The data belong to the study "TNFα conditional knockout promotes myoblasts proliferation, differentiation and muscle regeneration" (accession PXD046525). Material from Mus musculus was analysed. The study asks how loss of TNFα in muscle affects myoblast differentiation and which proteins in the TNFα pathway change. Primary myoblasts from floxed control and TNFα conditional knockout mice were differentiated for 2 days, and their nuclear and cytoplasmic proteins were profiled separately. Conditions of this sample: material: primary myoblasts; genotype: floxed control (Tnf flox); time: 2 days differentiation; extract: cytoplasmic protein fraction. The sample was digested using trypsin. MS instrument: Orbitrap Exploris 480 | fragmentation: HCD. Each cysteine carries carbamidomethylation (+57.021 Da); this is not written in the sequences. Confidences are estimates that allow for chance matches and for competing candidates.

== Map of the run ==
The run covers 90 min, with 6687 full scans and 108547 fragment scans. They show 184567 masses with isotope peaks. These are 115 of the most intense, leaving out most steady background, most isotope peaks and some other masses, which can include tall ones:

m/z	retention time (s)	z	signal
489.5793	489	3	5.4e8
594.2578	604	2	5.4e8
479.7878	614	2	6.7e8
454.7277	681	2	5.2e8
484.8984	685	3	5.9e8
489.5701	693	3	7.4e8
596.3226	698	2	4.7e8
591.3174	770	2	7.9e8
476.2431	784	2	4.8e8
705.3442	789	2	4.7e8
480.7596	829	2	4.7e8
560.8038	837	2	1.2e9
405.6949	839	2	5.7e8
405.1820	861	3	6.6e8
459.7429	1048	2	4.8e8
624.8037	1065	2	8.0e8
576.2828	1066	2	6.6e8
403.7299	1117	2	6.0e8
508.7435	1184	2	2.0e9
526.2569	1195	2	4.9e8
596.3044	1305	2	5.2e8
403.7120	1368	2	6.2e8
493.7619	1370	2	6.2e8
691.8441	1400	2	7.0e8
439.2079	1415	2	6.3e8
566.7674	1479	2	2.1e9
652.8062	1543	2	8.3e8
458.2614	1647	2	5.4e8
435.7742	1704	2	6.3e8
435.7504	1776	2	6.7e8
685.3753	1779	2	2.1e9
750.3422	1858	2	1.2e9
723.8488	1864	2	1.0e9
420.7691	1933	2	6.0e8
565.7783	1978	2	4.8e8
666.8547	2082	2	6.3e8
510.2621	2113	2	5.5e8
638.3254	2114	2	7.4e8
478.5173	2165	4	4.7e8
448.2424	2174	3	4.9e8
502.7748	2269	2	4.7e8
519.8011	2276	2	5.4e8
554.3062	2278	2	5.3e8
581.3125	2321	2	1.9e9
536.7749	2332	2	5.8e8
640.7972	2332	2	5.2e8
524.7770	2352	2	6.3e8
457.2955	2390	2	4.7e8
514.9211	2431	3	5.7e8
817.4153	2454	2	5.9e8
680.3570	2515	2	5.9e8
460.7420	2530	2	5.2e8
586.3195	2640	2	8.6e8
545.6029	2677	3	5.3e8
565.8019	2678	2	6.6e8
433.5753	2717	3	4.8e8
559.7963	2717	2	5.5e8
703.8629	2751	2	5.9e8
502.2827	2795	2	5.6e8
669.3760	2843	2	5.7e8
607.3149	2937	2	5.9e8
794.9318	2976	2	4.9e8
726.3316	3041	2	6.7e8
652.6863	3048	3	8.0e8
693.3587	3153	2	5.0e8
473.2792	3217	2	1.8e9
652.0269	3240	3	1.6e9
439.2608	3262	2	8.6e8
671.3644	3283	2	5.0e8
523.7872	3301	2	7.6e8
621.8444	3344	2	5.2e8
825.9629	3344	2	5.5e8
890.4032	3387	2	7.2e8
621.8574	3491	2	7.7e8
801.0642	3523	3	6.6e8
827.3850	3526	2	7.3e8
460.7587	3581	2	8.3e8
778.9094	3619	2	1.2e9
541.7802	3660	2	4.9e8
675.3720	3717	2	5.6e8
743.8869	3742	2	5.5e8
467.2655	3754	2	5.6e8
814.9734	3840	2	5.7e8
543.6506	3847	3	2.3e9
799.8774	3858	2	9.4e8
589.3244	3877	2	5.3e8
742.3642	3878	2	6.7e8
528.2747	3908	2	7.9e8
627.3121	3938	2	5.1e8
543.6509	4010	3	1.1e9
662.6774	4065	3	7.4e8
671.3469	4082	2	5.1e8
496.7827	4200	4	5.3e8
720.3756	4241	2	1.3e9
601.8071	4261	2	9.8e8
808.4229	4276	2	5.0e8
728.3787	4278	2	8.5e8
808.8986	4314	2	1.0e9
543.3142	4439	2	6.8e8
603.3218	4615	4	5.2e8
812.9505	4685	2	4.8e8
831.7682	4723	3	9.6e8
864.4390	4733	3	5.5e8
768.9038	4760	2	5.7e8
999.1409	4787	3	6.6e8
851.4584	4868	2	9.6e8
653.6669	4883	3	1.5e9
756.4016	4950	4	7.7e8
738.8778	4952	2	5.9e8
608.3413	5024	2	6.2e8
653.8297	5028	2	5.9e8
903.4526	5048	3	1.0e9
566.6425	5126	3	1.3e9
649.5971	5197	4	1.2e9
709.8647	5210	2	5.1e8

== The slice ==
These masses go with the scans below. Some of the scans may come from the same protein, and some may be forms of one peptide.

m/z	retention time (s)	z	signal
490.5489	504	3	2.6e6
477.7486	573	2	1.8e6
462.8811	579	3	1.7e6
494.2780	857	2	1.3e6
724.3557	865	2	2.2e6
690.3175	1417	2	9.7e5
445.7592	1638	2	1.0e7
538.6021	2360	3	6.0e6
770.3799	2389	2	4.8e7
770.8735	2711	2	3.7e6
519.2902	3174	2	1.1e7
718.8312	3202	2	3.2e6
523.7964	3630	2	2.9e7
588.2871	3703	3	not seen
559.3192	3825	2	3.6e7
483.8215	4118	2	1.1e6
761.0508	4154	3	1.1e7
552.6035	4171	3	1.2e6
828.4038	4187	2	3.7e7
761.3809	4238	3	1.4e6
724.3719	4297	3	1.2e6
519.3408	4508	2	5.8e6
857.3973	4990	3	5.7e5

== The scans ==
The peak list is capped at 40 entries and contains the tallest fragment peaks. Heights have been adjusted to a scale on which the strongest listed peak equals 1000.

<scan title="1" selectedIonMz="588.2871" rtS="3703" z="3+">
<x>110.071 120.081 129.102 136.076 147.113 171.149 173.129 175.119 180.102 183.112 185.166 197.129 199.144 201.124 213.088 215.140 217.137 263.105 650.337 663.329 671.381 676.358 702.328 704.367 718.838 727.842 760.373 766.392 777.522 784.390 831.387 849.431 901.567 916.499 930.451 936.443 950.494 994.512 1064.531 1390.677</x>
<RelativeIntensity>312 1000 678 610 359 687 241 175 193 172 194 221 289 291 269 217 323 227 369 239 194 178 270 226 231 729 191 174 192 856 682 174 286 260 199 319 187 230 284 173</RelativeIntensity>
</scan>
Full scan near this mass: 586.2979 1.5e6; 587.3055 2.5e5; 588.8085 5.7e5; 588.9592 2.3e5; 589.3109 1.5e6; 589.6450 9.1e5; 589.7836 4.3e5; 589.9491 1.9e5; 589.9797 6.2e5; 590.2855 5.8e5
Annotation: none
Interpretation: unassigned

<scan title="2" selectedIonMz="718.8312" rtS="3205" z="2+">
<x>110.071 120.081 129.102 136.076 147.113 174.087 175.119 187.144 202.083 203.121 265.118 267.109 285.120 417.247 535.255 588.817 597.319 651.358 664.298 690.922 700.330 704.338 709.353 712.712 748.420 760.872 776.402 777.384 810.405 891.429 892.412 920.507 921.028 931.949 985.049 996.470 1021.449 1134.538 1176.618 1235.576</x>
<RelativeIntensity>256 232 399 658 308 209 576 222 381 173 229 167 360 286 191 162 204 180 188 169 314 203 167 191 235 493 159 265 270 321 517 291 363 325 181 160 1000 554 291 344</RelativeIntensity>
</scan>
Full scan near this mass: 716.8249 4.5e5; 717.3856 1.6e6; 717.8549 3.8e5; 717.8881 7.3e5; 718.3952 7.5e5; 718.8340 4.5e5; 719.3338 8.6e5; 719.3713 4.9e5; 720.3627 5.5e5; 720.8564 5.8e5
Annotation: 147.113 (y1 +K), 535.255 (y4 +QEM), 664.298 (y5 +E), 777.384 (y6 +L), 892.412 (y7 +D), 1021.449 (y8 +E), 1134.538 (y9 +I), 1235.576 (y10 +T), 202.083 (b2 +NS), 129.102 (y1-H2O), 285.120 (b3-H2O), 174.087 (a2)
Interpretation: NSTIEDLEQEMK
Probability: 0.99
Close rivals: none in contention
Source protein: GRIP and coiled-coil domain-containing protein 2 (Gcc2, Q8CHG3)

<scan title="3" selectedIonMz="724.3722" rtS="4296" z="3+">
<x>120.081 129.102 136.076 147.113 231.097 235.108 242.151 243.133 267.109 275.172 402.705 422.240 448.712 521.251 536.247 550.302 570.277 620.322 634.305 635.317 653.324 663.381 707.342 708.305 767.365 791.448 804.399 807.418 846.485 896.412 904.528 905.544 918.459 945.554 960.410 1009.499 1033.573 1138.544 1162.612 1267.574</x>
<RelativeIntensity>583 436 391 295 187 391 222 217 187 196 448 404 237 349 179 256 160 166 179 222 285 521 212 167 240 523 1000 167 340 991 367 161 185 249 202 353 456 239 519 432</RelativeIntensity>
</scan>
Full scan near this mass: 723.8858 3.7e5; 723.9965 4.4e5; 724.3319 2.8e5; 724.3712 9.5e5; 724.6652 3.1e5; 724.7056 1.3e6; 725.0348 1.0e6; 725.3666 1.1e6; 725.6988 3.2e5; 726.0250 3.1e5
Annotation: 147.113 (y1 +K), 275.172 (y2 +Q), 422.240 (y3 +F), 550.302 (y4 +Q), 663.381 (y5 +L), 791.448 (y6 +Q), 904.528 (y7 +L), 1033.573 (y8 +E), 1162.612 (y9 +E), 267.109 (b2 +EH), 653.324 (b6), 767.365 (b7 +N), 896.412 (b8 +E), 448.712 (b8++), 1009.499 (b9 +L), 1138.544 (b10 +E), 1267.574 (b11 +E), 634.305 (b11++), 129.102 (y1-H2O), 536.247 (b5-H2O), 635.317 (b6-H2O), 242.151 (LQ internal), 243.133 (EL internal), 120.081 (imm F)
Interpretation: EHVSTVNELEELQLQFQK
Probability: 0.99
Close rivals: none in contention
Source protein: GRIP and coiled-coil domain-containing protein 2 (Gcc2, Q8CHG3)
Likely interfering peptide: SDIGEVILVGGMTR, 2+, precursor 723.89. Ions: 521.251 (y5), 620.322 (y6), 846.485 (y8), 945.554 (y9)

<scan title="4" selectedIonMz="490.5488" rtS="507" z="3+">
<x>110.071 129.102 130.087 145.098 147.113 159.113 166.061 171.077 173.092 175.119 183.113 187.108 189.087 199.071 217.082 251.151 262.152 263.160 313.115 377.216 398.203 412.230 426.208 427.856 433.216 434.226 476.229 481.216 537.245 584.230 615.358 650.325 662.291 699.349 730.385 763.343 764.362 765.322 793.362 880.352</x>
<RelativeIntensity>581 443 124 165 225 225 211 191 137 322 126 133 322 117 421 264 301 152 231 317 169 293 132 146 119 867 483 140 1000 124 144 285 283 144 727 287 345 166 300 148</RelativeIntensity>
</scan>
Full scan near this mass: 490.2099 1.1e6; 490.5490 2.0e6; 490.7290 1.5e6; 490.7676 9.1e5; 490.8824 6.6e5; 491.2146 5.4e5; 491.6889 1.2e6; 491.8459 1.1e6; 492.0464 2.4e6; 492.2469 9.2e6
Annotation: 147.113 (y1 +K), 412.230 (y3 +HQ), 263.160 (y4++ +L), 427.856 (y10+++), 189.087 (b2 +TS), 584.230 (b5 +HEE), 129.102 (y1-H2O), 130.087 (y1-NH3), 171.077 (b2-H2O), 110.071 (imm H)
Interpretation: TSHEEMDDLHQK
Probability: 0.90
Close rivals: none in contention
Source protein: GRIP and coiled-coil domain-containing protein 2 (Gcc2, Q8CHG3)

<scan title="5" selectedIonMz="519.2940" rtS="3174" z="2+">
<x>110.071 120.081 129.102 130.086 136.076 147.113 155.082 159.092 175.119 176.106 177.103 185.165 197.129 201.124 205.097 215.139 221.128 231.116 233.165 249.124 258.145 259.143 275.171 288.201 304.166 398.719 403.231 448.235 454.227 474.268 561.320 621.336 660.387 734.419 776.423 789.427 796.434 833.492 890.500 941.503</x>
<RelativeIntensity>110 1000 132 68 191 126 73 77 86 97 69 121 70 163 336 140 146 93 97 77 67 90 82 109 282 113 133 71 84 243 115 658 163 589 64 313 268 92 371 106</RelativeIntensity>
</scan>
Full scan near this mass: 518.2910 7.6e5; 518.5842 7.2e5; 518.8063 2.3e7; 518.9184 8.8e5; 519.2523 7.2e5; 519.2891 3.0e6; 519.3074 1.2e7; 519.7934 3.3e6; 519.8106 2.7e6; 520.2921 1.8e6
Annotation: 147.113 (y1 +K), 275.171 (y2 +Q), 403.231 (y4 +GA), 474.268 (y5 +A), 621.336 (y6 +F), 734.419 (y7 +I), 833.492 (y8 +V), 205.097 (b2 +FG), 304.166 (b3 +V), 129.102 (y1-H2O), 130.086 (y1-NH3), 258.145 (y2-NH3), 177.103 (a2), 120.081 (imm F)
Interpretation: FGVIFAGAQK
Probability: 0.99
Close rivals: none in contention
Source protein: Phosphoserine aminotransferase (Psat1, Q99K85)
Likely interfering peptide: FTEVLCLR, 2+, precursor 519.27. Ions: 175.119 (y1), 249.124 (b2), 288.201 (y2), 448.235 (y3), 561.320 (y4), 660.387 (y5), 789.427 (y6)

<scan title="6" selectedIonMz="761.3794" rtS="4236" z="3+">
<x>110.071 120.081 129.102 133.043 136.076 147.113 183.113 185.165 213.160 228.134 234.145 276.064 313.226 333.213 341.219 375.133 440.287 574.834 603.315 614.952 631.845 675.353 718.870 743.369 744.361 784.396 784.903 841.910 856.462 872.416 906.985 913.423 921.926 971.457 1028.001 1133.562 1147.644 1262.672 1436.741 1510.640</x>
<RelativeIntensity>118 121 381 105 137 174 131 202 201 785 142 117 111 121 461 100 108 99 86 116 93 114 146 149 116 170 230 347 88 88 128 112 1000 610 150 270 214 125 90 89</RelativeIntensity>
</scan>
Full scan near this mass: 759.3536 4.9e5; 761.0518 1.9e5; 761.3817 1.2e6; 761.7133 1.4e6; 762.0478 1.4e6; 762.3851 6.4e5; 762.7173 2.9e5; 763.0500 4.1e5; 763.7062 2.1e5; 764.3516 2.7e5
Annotation: 147.113 (y1 +K), 234.145 (y2 +S), 333.213 (y3 +V), 1147.644 (y10), 1262.672 (y11 +N[Deamidated]), 631.845 (y11++), 675.353 (y12++ +S), 1436.741 (y13 +S), 718.870 (y13++), 784.396 (y14++ +M), 841.910 (y15++ +D), 921.926 (y16++ +C), 971.457 (y17++ +V), 1028.001 (y18++ +L), 228.134 (b3 +GAV), 341.219 (b4 +L), 440.287 (b5 +V), 129.102 (y1-H2O), 913.423 (y16-NH3++), 313.226 (a4), 185.165 (VL-CO internal), 213.160 (VL internal), 276.064 (CD internal), 375.133 (VCD internal), 120.081 (imm F), 133.043 (imm C(cam)), 784.903 (y14++ 13C)
Interpretation: GAVLVCDMSSN[Deamidated]FLSRPVDVSK
Probability: 0.98
Close rivals: none in contention
Source protein: Phosphoserine aminotransferase (Psat1, Q99K85)

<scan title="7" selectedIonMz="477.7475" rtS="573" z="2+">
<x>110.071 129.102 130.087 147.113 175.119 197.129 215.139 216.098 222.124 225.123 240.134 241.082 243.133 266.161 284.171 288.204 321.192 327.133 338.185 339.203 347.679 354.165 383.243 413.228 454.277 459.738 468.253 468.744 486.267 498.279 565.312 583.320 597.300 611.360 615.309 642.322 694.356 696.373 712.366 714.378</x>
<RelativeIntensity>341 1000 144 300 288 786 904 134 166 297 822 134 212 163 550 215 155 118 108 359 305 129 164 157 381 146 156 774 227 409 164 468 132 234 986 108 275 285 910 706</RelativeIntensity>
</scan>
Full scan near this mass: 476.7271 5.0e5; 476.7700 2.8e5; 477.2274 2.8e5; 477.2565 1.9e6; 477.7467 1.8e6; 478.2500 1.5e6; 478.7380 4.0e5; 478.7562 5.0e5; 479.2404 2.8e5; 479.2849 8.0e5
Annotation: 147.113 (y1 +K), 284.171 (y2 +H), 383.243 (y3 +V), 454.277 (y4 +A), 583.320 (y5 +E), 712.366 (y6 +E), 413.228 (y7++ +L), 243.133 (b2 +EL), 129.102 (y1-H2O), 130.087 (y1-NH3), 266.161 (y2-H2O), 565.312 (y5-H2O), 694.356 (y6-H2O), 347.679 (y6-H2O++), 225.123 (b2-H2O), 354.165 (b3-H2O), 215.139 (a2), 468.744 (p-H2O++), 110.071 (imm H)
Interpretation: ELEEAVHK
Probability: 0.99
Close rivals: none in contention
Source protein: GRIP and coiled-coil domain-containing protein 2 (Gcc2, Q8CHG3)

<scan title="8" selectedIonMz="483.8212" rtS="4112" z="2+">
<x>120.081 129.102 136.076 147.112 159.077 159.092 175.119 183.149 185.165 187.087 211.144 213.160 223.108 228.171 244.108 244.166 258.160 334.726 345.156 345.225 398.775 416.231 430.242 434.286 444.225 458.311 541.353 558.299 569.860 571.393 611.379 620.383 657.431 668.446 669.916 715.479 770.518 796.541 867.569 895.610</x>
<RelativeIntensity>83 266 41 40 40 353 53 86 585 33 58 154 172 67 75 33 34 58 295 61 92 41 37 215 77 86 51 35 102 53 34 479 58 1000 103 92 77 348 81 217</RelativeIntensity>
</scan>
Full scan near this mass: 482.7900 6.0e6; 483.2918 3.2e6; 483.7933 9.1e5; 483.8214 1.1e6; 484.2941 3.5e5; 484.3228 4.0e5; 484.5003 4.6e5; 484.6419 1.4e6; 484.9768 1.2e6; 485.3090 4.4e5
Annotation: 147.112 (y1 +K), 657.431 (y6), 770.518 (y7 +L), 867.569 (y8 +P), 434.286 (y8++), 129.102 (y1-H2O)
Interpretation: VPLNLIGLK
Probability: 0.80
Close rivals: none in contention
Source protein: Phosphoserine aminotransferase (Psat1, Q99K85), if the peptide is right

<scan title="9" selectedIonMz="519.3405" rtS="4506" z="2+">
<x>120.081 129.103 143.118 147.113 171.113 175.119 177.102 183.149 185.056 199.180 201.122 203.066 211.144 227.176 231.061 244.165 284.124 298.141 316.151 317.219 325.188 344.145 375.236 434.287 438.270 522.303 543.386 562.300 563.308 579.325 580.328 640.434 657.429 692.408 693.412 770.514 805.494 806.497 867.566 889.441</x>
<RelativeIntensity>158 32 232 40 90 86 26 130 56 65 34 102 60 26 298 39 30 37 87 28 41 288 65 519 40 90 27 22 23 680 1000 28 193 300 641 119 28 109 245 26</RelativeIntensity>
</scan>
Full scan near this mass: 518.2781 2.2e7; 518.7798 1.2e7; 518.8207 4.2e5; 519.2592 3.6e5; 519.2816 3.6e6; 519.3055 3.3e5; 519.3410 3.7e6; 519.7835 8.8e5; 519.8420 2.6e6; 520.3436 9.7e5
Annotation: 147.113 (y1 +K), 317.219 (y3 +GL), 543.386 (y5 +LI), 657.429 (y6 +N), 770.514 (y7 +L), 867.566 (y8 +P), 434.287 (y8++), 171.113 (b2 +AV), 129.103 (y1-H2O), 143.118 (a2), 325.188 (PLN internal), 438.270 (PLNL internal)
Interpretation: AVPLNLIGLK
Probability: 0.99
Close rivals: none in contention
Source protein: Phosphoserine aminotransferase (Psat1, Q99K85)

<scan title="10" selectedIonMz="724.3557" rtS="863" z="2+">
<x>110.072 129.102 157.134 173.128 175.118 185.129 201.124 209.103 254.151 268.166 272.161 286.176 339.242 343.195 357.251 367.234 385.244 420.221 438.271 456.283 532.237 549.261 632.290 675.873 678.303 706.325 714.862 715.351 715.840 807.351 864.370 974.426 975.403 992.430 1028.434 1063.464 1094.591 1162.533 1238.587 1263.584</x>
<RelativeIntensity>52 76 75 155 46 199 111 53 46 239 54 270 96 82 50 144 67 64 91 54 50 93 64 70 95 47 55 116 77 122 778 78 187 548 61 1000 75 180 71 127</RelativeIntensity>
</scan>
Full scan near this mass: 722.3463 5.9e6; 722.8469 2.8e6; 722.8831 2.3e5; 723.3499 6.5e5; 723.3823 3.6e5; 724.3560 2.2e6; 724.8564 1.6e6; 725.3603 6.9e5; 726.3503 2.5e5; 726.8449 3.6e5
Annotation: 175.118 (y1 +R), 420.221 (y4 +SAS), 549.261 (y5 +E), 678.303 (y6 +E), 807.351 (y7 +E), 864.370 (y8 +G), 992.430 (y9 +Q), 1063.464 (y10 +A), 532.237 (y10++), 1162.533 (y11 +V), 1263.584 (y12 +T), 632.290 (y12++), 185.129 (b2 +LA), 286.176 (b3 +T), 385.244 (b4 +V), 456.283 (b5 +A), 974.426 (y9-H2O), 975.403 (y9-NH3), 268.166 (b3-H2O), 367.234 (b4-H2O), 438.271 (b5-H2O), 157.134 (a2), 357.251 (a4), 715.351 (p-H2O++), 715.840 (p-NH3++), 173.128 (TV-CO internal), 201.124 (TV internal), 254.151 (ATV-H2O internal), 272.161 (ATV internal), 343.195 (ATVA internal)
Interpretation: LATVAQGEEESASR
Probability: 0.99
Close rivals: none in contention
Source protein: GRIP and coiled-coil domain-containing protein 2 (Gcc2, Q8CHG3)

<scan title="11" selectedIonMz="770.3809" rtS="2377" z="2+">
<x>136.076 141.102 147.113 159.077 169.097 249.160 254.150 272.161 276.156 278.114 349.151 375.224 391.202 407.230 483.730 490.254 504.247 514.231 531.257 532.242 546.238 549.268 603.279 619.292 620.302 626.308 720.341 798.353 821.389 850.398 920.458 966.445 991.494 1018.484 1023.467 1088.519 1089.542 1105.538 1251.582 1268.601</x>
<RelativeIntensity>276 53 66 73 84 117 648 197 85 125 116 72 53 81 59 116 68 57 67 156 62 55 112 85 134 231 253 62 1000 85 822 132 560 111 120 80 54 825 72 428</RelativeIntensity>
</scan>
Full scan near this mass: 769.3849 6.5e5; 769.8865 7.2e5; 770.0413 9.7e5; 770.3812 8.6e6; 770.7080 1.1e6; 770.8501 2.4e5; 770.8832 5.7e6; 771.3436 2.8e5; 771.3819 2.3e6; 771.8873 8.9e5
Annotation: 147.113 (y1 +K), 276.156 (y2 +E), 375.224 (y3 +V), 490.254 (y4 +D), 619.292 (y5 +E), 720.341 (y6 +T), 821.389 (y7 +T), 920.458 (y8 +V), 991.494 (y9 +A), 1105.538 (y10 +N), 1268.601 (y11 +Y), 159.077 (b2 +AS), 272.161 (b3 +L), 549.268 (b5 +YN), 620.302 (b6 +A), 1088.519 (y10-NH3), 1251.582 (y11-NH3), 254.150 (b3-H2O), 531.257 (b5-H2O), 532.242 (b5-NH3), 603.279 (b6-NH3), 278.114 (YN internal), 349.151 (YNA internal), 136.076 (imm Y)
Interpretation: ASLYNAVTTEDVEK
Probability: 0.99
Close rivals: none in contention
Source protein: Phosphoserine aminotransferase (Psat1, Q99K85)

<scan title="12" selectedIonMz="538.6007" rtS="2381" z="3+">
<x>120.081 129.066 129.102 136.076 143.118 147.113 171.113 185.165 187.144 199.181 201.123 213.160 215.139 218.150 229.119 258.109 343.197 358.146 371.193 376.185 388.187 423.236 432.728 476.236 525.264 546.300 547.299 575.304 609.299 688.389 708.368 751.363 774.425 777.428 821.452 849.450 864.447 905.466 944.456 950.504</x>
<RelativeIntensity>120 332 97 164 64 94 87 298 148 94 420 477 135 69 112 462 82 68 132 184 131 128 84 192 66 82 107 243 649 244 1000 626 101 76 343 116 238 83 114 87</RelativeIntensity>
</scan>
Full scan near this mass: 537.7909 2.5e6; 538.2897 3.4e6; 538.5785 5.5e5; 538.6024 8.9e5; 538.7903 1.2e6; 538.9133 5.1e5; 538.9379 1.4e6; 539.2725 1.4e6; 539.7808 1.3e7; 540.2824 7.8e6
Annotation: 147.113 (y1 +K), 944.456 (y8), 229.119 (b2 +DL), 129.102 (y1-H2O), 201.123 (a2), 120.081 (imm F)
Interpretation: DLEALQAQQDFAHK
Probability: 0.60
Close rivals: none in contention
Source protein: GRIP and coiled-coil domain-containing protein 2 (Gcc2, Q8CHG3), if the peptide is right

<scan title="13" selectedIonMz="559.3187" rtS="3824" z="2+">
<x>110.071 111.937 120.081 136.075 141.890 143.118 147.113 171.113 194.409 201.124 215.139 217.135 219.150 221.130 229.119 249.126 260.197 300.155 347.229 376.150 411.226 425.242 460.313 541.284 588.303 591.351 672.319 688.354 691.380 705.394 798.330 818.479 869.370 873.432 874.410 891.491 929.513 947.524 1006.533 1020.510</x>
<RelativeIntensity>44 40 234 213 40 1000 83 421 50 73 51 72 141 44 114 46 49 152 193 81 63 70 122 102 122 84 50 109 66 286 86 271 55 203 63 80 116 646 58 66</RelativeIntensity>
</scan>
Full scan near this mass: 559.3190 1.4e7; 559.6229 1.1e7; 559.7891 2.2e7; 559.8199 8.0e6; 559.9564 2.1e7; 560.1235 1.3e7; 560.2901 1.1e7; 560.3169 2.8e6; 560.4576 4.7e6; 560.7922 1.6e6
Annotation: 147.113 (y1 +K), 260.197 (y2 +L), 347.229 (y3 +S), 460.313 (y4 +I), 591.351 (y5 +M), 705.394 (y6 +N), 818.479 (y7 +L), 947.524 (y8 +E), 171.113 (b2 +AV), 300.155 (b3 +E), 929.513 (y8-H2O), 143.118 (a2), 201.124 (IS internal), 229.119 (VE internal)
Interpretation: AVELNMISLK
Probability: 0.99
Close rivals: none in contention
Source protein: Phosphoserine aminotransferase (Psat1, Q99K85)

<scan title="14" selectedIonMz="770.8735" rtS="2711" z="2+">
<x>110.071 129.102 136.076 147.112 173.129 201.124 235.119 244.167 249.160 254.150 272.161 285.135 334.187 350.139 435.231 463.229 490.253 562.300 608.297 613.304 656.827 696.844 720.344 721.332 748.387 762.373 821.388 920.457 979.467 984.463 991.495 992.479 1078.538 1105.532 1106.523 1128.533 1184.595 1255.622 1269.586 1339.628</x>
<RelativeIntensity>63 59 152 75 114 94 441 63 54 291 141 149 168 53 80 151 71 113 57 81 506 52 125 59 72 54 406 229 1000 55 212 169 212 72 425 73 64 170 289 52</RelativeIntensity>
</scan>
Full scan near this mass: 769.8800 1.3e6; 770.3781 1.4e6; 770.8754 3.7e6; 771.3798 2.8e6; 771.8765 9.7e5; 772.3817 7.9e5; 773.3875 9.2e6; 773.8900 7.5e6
Against scan 11, this peptide measures about 0.99 Da heavier. Recurring here: scan 11's b3, y1, y4, y8 and y9. Shifted by that mass: that scan's y10 to 1106.523, y11 to 1269.586.
Annotation: 147.112 (y1 +K), 490.253 (y4 +DVE), 920.457 (y8), 991.495 (y9 +A), 1106.523 (y10 +N[Deamidated]), 1269.586 (y11 +Y), 272.161 (b3 +ASL), 435.231 (b4 +Y), 129.102 (y1-H2O), 254.150 (b3-H2O), 244.167 (a3), 136.076 (imm Y)
Interpretation: ASLYN[Deamidated]AVTTEDVEK
Probability: 0.98
Close rivals: none in contention
Source protein: Phosphoserine aminotransferase (Psat1, Q99K85)

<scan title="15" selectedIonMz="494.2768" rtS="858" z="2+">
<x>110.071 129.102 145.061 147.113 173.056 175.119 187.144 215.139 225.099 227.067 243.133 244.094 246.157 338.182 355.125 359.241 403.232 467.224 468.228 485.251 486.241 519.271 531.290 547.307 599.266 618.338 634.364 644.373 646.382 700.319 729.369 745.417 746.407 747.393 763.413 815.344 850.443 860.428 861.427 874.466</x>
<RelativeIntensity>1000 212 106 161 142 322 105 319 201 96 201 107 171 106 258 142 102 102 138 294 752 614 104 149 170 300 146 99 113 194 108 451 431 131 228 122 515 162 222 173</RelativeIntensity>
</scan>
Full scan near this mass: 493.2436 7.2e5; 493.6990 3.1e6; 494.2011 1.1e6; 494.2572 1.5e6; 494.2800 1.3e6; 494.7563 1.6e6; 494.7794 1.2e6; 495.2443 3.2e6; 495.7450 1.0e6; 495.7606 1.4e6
Annotation: 175.119 (y1 +R), 403.232 (y3 +DL), 531.290 (y4 +Q), 644.373 (y5 +I), 745.417 (y6 +T), 874.466 (y7 +E), 243.133 (b2 +LE), 215.139 (a2)
Interpretation: LETIQDLR
Probability: 0.55
Close rivals: IETLQANAK (0.35)

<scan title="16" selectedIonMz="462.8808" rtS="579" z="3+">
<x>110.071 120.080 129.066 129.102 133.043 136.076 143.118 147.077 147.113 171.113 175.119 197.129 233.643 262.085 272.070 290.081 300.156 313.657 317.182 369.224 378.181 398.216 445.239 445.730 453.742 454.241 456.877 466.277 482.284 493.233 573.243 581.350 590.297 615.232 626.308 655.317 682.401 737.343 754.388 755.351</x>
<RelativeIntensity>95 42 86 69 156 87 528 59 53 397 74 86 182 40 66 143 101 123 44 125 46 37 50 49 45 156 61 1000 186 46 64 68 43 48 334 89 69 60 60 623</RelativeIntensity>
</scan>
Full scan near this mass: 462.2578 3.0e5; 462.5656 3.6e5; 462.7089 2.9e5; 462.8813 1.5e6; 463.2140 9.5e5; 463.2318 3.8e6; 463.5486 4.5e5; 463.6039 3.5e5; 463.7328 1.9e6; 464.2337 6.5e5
Annotation: 147.113 (y1 +K), 398.216 (y3 +HN), 655.317 (y5 +EQ), 754.388 (y6 +V), 493.233 (y8++ +CA), 573.243 (y9++ +C), 129.102 (y1-H2O), 615.232 (b5-H2O), 456.877 (p-H2O+++), 110.071 (imm H), 133.043 (imm C(cam))
Interpretation: QLCCAVEQHNK
Probability: 0.90
Close rivals: none in contention
Source protein: GRIP and coiled-coil domain-containing protein 2 (Gcc2, Q8CHG3)

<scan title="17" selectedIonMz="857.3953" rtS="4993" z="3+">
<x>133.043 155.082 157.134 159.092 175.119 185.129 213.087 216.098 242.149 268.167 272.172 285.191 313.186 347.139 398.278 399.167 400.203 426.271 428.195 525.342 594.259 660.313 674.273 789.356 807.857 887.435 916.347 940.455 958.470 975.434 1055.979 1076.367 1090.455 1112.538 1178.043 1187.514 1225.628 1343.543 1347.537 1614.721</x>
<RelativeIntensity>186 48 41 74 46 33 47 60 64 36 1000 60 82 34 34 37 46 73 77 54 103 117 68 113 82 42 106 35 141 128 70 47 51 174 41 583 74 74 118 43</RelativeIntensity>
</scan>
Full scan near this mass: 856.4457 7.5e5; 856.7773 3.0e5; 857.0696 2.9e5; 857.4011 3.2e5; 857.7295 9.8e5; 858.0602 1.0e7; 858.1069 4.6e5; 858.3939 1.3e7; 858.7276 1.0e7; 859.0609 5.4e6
Annotation: none
Interpretation: unknown

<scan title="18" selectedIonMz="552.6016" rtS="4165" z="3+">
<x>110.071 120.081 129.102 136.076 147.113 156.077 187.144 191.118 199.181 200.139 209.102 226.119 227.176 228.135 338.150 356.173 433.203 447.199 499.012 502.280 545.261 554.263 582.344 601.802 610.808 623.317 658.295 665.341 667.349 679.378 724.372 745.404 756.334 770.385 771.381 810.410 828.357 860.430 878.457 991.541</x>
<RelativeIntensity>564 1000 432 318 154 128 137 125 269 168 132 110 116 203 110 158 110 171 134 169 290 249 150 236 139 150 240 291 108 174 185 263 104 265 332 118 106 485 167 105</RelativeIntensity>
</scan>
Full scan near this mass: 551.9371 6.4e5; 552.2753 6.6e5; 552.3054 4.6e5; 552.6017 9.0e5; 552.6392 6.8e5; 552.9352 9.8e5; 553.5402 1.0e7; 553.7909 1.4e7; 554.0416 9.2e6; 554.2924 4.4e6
Annotation: 810.410 (y7), 658.295 (y11++), 228.135 (b3 +GAV), 200.139 (a3), 120.081 (imm F)
Interpretation: GAVLVCDMSSNFLSR
Probability: 0.40
Close rivals: none in contention
Source protein: Phosphoserine aminotransferase (Psat1, Q99K85), if the peptide is right

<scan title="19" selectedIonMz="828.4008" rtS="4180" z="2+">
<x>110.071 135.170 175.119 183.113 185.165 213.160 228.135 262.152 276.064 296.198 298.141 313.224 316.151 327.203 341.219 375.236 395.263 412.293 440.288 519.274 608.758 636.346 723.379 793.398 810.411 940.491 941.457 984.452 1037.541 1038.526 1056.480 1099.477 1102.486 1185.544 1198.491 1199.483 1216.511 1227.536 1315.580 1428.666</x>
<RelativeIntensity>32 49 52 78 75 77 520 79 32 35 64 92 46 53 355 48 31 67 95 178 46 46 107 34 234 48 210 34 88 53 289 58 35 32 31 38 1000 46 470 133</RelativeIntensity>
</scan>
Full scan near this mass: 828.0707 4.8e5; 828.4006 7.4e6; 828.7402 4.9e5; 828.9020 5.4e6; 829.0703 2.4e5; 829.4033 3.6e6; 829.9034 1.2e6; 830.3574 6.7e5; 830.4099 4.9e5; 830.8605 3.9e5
Compared with scan 6, this peptide measures about 626.33 Da lighter. Recurring here: scan 6's b3, b4 and b5. Moved by the same mass, divided by the ion's charge: that scan's y11 to 636.346 (y5 here), y13 to 810.411 (y7 here), y16++ to 608.758 (y10++ here).
Annotation: 175.119 (y1 +R), 262.152 (y2 +S), 375.236 (y3 +L), 636.346 (y5 +NF), 723.379 (y6 +S), 810.411 (y7 +S), 941.457 (y8 +M), 1056.480 (y9 +D), 1216.511 (y10 +C), 608.758 (y10++), 1315.580 (y11 +V), 1428.666 (y12 +L), 228.135 (b3 +GAV), 341.219 (b4 +L), 440.288 (b5 +V), 1198.491 (y10-H2O), 1199.483 (y10-NH3), 313.224 (a4), 412.293 (a5), 185.165 (VL-CO internal), 213.160 (VL internal), 276.064 (CD internal)
Interpretation: GAVLVCDMSSNFLSR
Probability: 0.99
Close rivals: none in contention
Source protein: Phosphoserine aminotransferase (Psat1, Q99K85)

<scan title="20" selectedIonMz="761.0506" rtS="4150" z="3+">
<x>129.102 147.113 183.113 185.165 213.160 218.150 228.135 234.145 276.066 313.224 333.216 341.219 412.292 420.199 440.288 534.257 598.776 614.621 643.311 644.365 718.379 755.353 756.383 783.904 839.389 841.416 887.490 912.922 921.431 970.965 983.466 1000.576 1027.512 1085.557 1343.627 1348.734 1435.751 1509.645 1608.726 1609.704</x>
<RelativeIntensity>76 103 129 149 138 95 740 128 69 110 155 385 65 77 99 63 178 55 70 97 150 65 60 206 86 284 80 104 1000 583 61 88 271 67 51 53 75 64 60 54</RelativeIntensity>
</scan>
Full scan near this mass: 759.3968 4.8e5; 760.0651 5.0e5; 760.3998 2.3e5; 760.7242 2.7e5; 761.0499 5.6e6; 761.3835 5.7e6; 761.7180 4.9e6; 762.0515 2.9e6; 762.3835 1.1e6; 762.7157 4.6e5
Against scan 6, the neutral mass is about 0.99 Da lighter. Shared peaks include scan 6's b3, b4, b5, y1, y2 and y3. Moved by the same mass, divided by the ion's charge: scan 6's y13 to 1435.751, y13++ to 718.379, y14++ to 783.904, y15++ to 841.416, y16++ to 921.431.
Annotation: 147.113 (y1 +K), 234.145 (y2 +S), 333.216 (y3 +V), 644.365 (y6 +PVD), 887.490 (y8 +SR), 1000.576 (y9 +L), 1348.734 (y12 +SNF), 1435.751 (y13 +S), 718.379 (y13++), 783.904 (y14++ +M), 841.416 (y15++ +D), 921.431 (y16++ +C), 970.965 (y17++ +V), 1027.512 (y18++ +L), 228.135 (b3 +GAV), 341.219 (b4 +L), 440.288 (b5 +V), 129.102 (y1-H2O), 912.922 (y16-NH3++), 313.224 (a4), 412.292 (a5), 185.165 (VL-CO internal), 213.160 (VL internal), 276.066 (CD internal)
Interpretation: GAVLVCDMSSNFLSRPVDVSK
Probability: 0.99
Close rivals: none in contention
Source protein: Phosphoserine aminotransferase (Psat1, Q99K85)

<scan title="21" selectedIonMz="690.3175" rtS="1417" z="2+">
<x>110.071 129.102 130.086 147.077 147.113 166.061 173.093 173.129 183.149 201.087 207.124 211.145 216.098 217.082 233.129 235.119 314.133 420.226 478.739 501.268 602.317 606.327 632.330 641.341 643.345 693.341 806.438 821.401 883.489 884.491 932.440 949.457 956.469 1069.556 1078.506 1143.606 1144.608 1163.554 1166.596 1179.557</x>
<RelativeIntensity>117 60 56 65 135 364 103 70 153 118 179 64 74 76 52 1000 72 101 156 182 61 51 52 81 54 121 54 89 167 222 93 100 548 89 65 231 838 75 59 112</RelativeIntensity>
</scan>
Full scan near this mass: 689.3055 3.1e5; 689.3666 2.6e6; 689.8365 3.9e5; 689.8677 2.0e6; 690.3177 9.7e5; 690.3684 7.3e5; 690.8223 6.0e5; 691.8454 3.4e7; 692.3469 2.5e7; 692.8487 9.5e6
Annotation: 147.113 (y1 +K), 420.226 (y3 +CL), 693.341 (y5 +CL), 821.401 (y6 +Q), 949.457 (y7 +Q), 1078.506 (y8 +E), 1179.557 (y9 +T), 201.087 (b2 +AE), 129.102 (y1-H2O), 130.086 (y1-NH3), 932.440 (y7-NH3), 173.093 (a2)
Interpretation: AETEQQCLCLK
Probability: 0.99
Close rivals: none in contention
Source protein: GRIP and coiled-coil domain-containing protein 2 (Gcc2, Q8CHG3)
Likely interfering peptide: PHPYPALTPEQK, 2+, precursor 689.36. Ions: 235.119 (b2), 501.268 (y4), 602.317 (y5), 883.489 (y8), 1143.606 (y10)

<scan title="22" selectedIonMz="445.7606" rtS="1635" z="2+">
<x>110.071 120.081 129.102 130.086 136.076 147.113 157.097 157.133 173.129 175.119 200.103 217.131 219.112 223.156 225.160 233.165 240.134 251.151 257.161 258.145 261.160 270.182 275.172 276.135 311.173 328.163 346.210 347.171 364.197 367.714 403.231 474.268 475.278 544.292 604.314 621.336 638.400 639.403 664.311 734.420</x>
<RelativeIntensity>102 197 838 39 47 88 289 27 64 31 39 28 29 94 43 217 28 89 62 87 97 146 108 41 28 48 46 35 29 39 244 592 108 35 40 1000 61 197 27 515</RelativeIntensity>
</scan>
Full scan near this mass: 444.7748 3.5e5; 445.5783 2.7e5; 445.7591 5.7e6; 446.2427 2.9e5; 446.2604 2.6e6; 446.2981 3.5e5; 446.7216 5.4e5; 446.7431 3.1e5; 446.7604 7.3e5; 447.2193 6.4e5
Against scan 5, this peptide measures about 147.07 Da lighter. Shared peaks include scan 5's y1, y2, y4, y5, y6 and y7. Shifted by that mass: that scan's b3 to 157.097 (b2 here).
Annotation: 147.113 (y1 +K), 275.172 (y2 +Q), 346.210 (y3 +A), 403.231 (y4 +G), 474.268 (y5 +A), 621.336 (y6 +F), 311.173 (y6++), 734.420 (y7 +I), 367.714 (y7++), 157.097 (b2 +GV), 270.182 (b3 +I), 130.086 (y1-NH3), 257.161 (y2-H2O), 258.145 (y2-NH3), 604.314 (y6-NH3), 129.102 (a2), 200.103 (AQ internal), 219.112 (FA internal), 233.165 (IF-CO internal), 261.160 (IF internal), 276.135 (FAG internal), 328.163 (AGAQ internal), 347.171 (FAGA internal), 120.081 (imm F)
Interpretation: GVIFAGAQK
Probability: 0.99
Close rivals: none in contention
Source protein: Phosphoserine aminotransferase (Psat1, Q99K85)

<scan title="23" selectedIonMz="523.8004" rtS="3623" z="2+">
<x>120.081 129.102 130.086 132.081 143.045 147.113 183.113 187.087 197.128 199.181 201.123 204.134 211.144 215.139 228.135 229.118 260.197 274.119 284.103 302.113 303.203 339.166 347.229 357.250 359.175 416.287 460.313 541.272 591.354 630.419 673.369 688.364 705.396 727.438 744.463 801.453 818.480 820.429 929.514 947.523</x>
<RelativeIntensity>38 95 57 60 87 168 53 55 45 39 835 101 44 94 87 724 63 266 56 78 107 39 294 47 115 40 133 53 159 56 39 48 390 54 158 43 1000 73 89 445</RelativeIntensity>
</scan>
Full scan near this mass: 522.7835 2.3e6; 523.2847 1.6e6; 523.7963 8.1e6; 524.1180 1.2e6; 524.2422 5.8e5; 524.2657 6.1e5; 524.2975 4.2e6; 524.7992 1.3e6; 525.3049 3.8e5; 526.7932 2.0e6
Relative to scan 13, the neutral mass is about 71.04 Da lighter. The peaks in common include scan 13's y1, y2, y3, y4, y5, y6, y7 and y8. Shifted by that mass: scan 13's b3 to 229.118 (b2 here).
Annotation: 147.113 (y1 +K), 260.197 (y2 +L), 347.229 (y3 +S), 460.313 (y4 +I), 591.354 (y5 +M), 705.396 (y6 +N), 818.480 (y7 +L), 947.523 (y8 +E), 229.118 (b2 +VE), 129.102 (y1-H2O), 130.086 (y1-NH3), 688.364 (y6-NH3), 801.453 (y7-NH3), 929.514 (y8-H2O), 201.123 (a2), 228.135 (LN internal), 359.175 (LNM internal)
Interpretation: VELNMISLK
Probability: 0.99
Close rivals: none in contention
Source protein: Phosphoserine aminotransferase (Psat1, Q99K85)

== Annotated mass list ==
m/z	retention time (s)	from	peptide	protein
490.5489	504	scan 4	TSHEEMDDLHQK	Gcc2
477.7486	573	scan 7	ELEEAVHK	Gcc2
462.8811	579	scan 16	QLCCAVEQHNK	Gcc2
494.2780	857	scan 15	LETIQDLR (uncertain)	-
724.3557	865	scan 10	LATVAQGEEESASR	Gcc2
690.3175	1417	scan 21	AETEQQCLCLK	Gcc2
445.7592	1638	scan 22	GVIFAGAQK	Psat1
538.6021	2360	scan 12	DLEALQAQQDFAHK (uncertain)	Gcc2, if the peptide is right
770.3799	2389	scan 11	ASLYNAVTTEDVEK	Psat1
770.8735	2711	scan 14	ASLYN[Deamidated]AVTTEDVEK	Psat1
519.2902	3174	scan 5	FGVIFAGAQK	Psat1
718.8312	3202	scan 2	NSTIEDLEQEMK	Gcc2
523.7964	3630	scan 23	VELNMISLK	Psat1
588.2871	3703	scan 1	unlabelled	-
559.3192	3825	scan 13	AVELNMISLK	Psat1
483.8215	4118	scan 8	VPLNLIGLK (uncertain)	Psat1, if the peptide is right
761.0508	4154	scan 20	GAVLVCDMSSNFLSRPVDVSK	Psat1
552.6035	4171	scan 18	GAVLVCDMSSNFLSR (only a guess)	Psat1, if the peptide is right
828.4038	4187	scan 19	GAVLVCDMSSNFLSR	Psat1
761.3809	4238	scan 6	GAVLVCDMSSN[Deamidated]FLSRPVDVSK	Psat1
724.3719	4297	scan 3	EHVSTVNELEELQLQFQK	Gcc2
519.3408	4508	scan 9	AVPLNLIGLK	Psat1
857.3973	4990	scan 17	unlabelled	-

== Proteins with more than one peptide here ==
- Scans 2, 3, 4, 7, 10, 16 and 21: 7 peptides of GRIP and coiled-coil domain-containing protein 2 (Gcc2, Q8CHG3). These scans cover residues 85-95, 154-161, 409-419, 600-611, 1108-1125, 1172-1183 and 1652-1665 of its 1680 residues. Scan 12 may belong here too.
- Scans 5, 6, 9, 11, 13, 14, 19, 20, 22 and 23: 8 peptides of Phosphoserine aminotransferase (Psat1, Q99K85). These scans cover residues 85-94, 170-200, 324-333 and 343-356 of its 370 residues. Scans 8 and 18 may belong here too.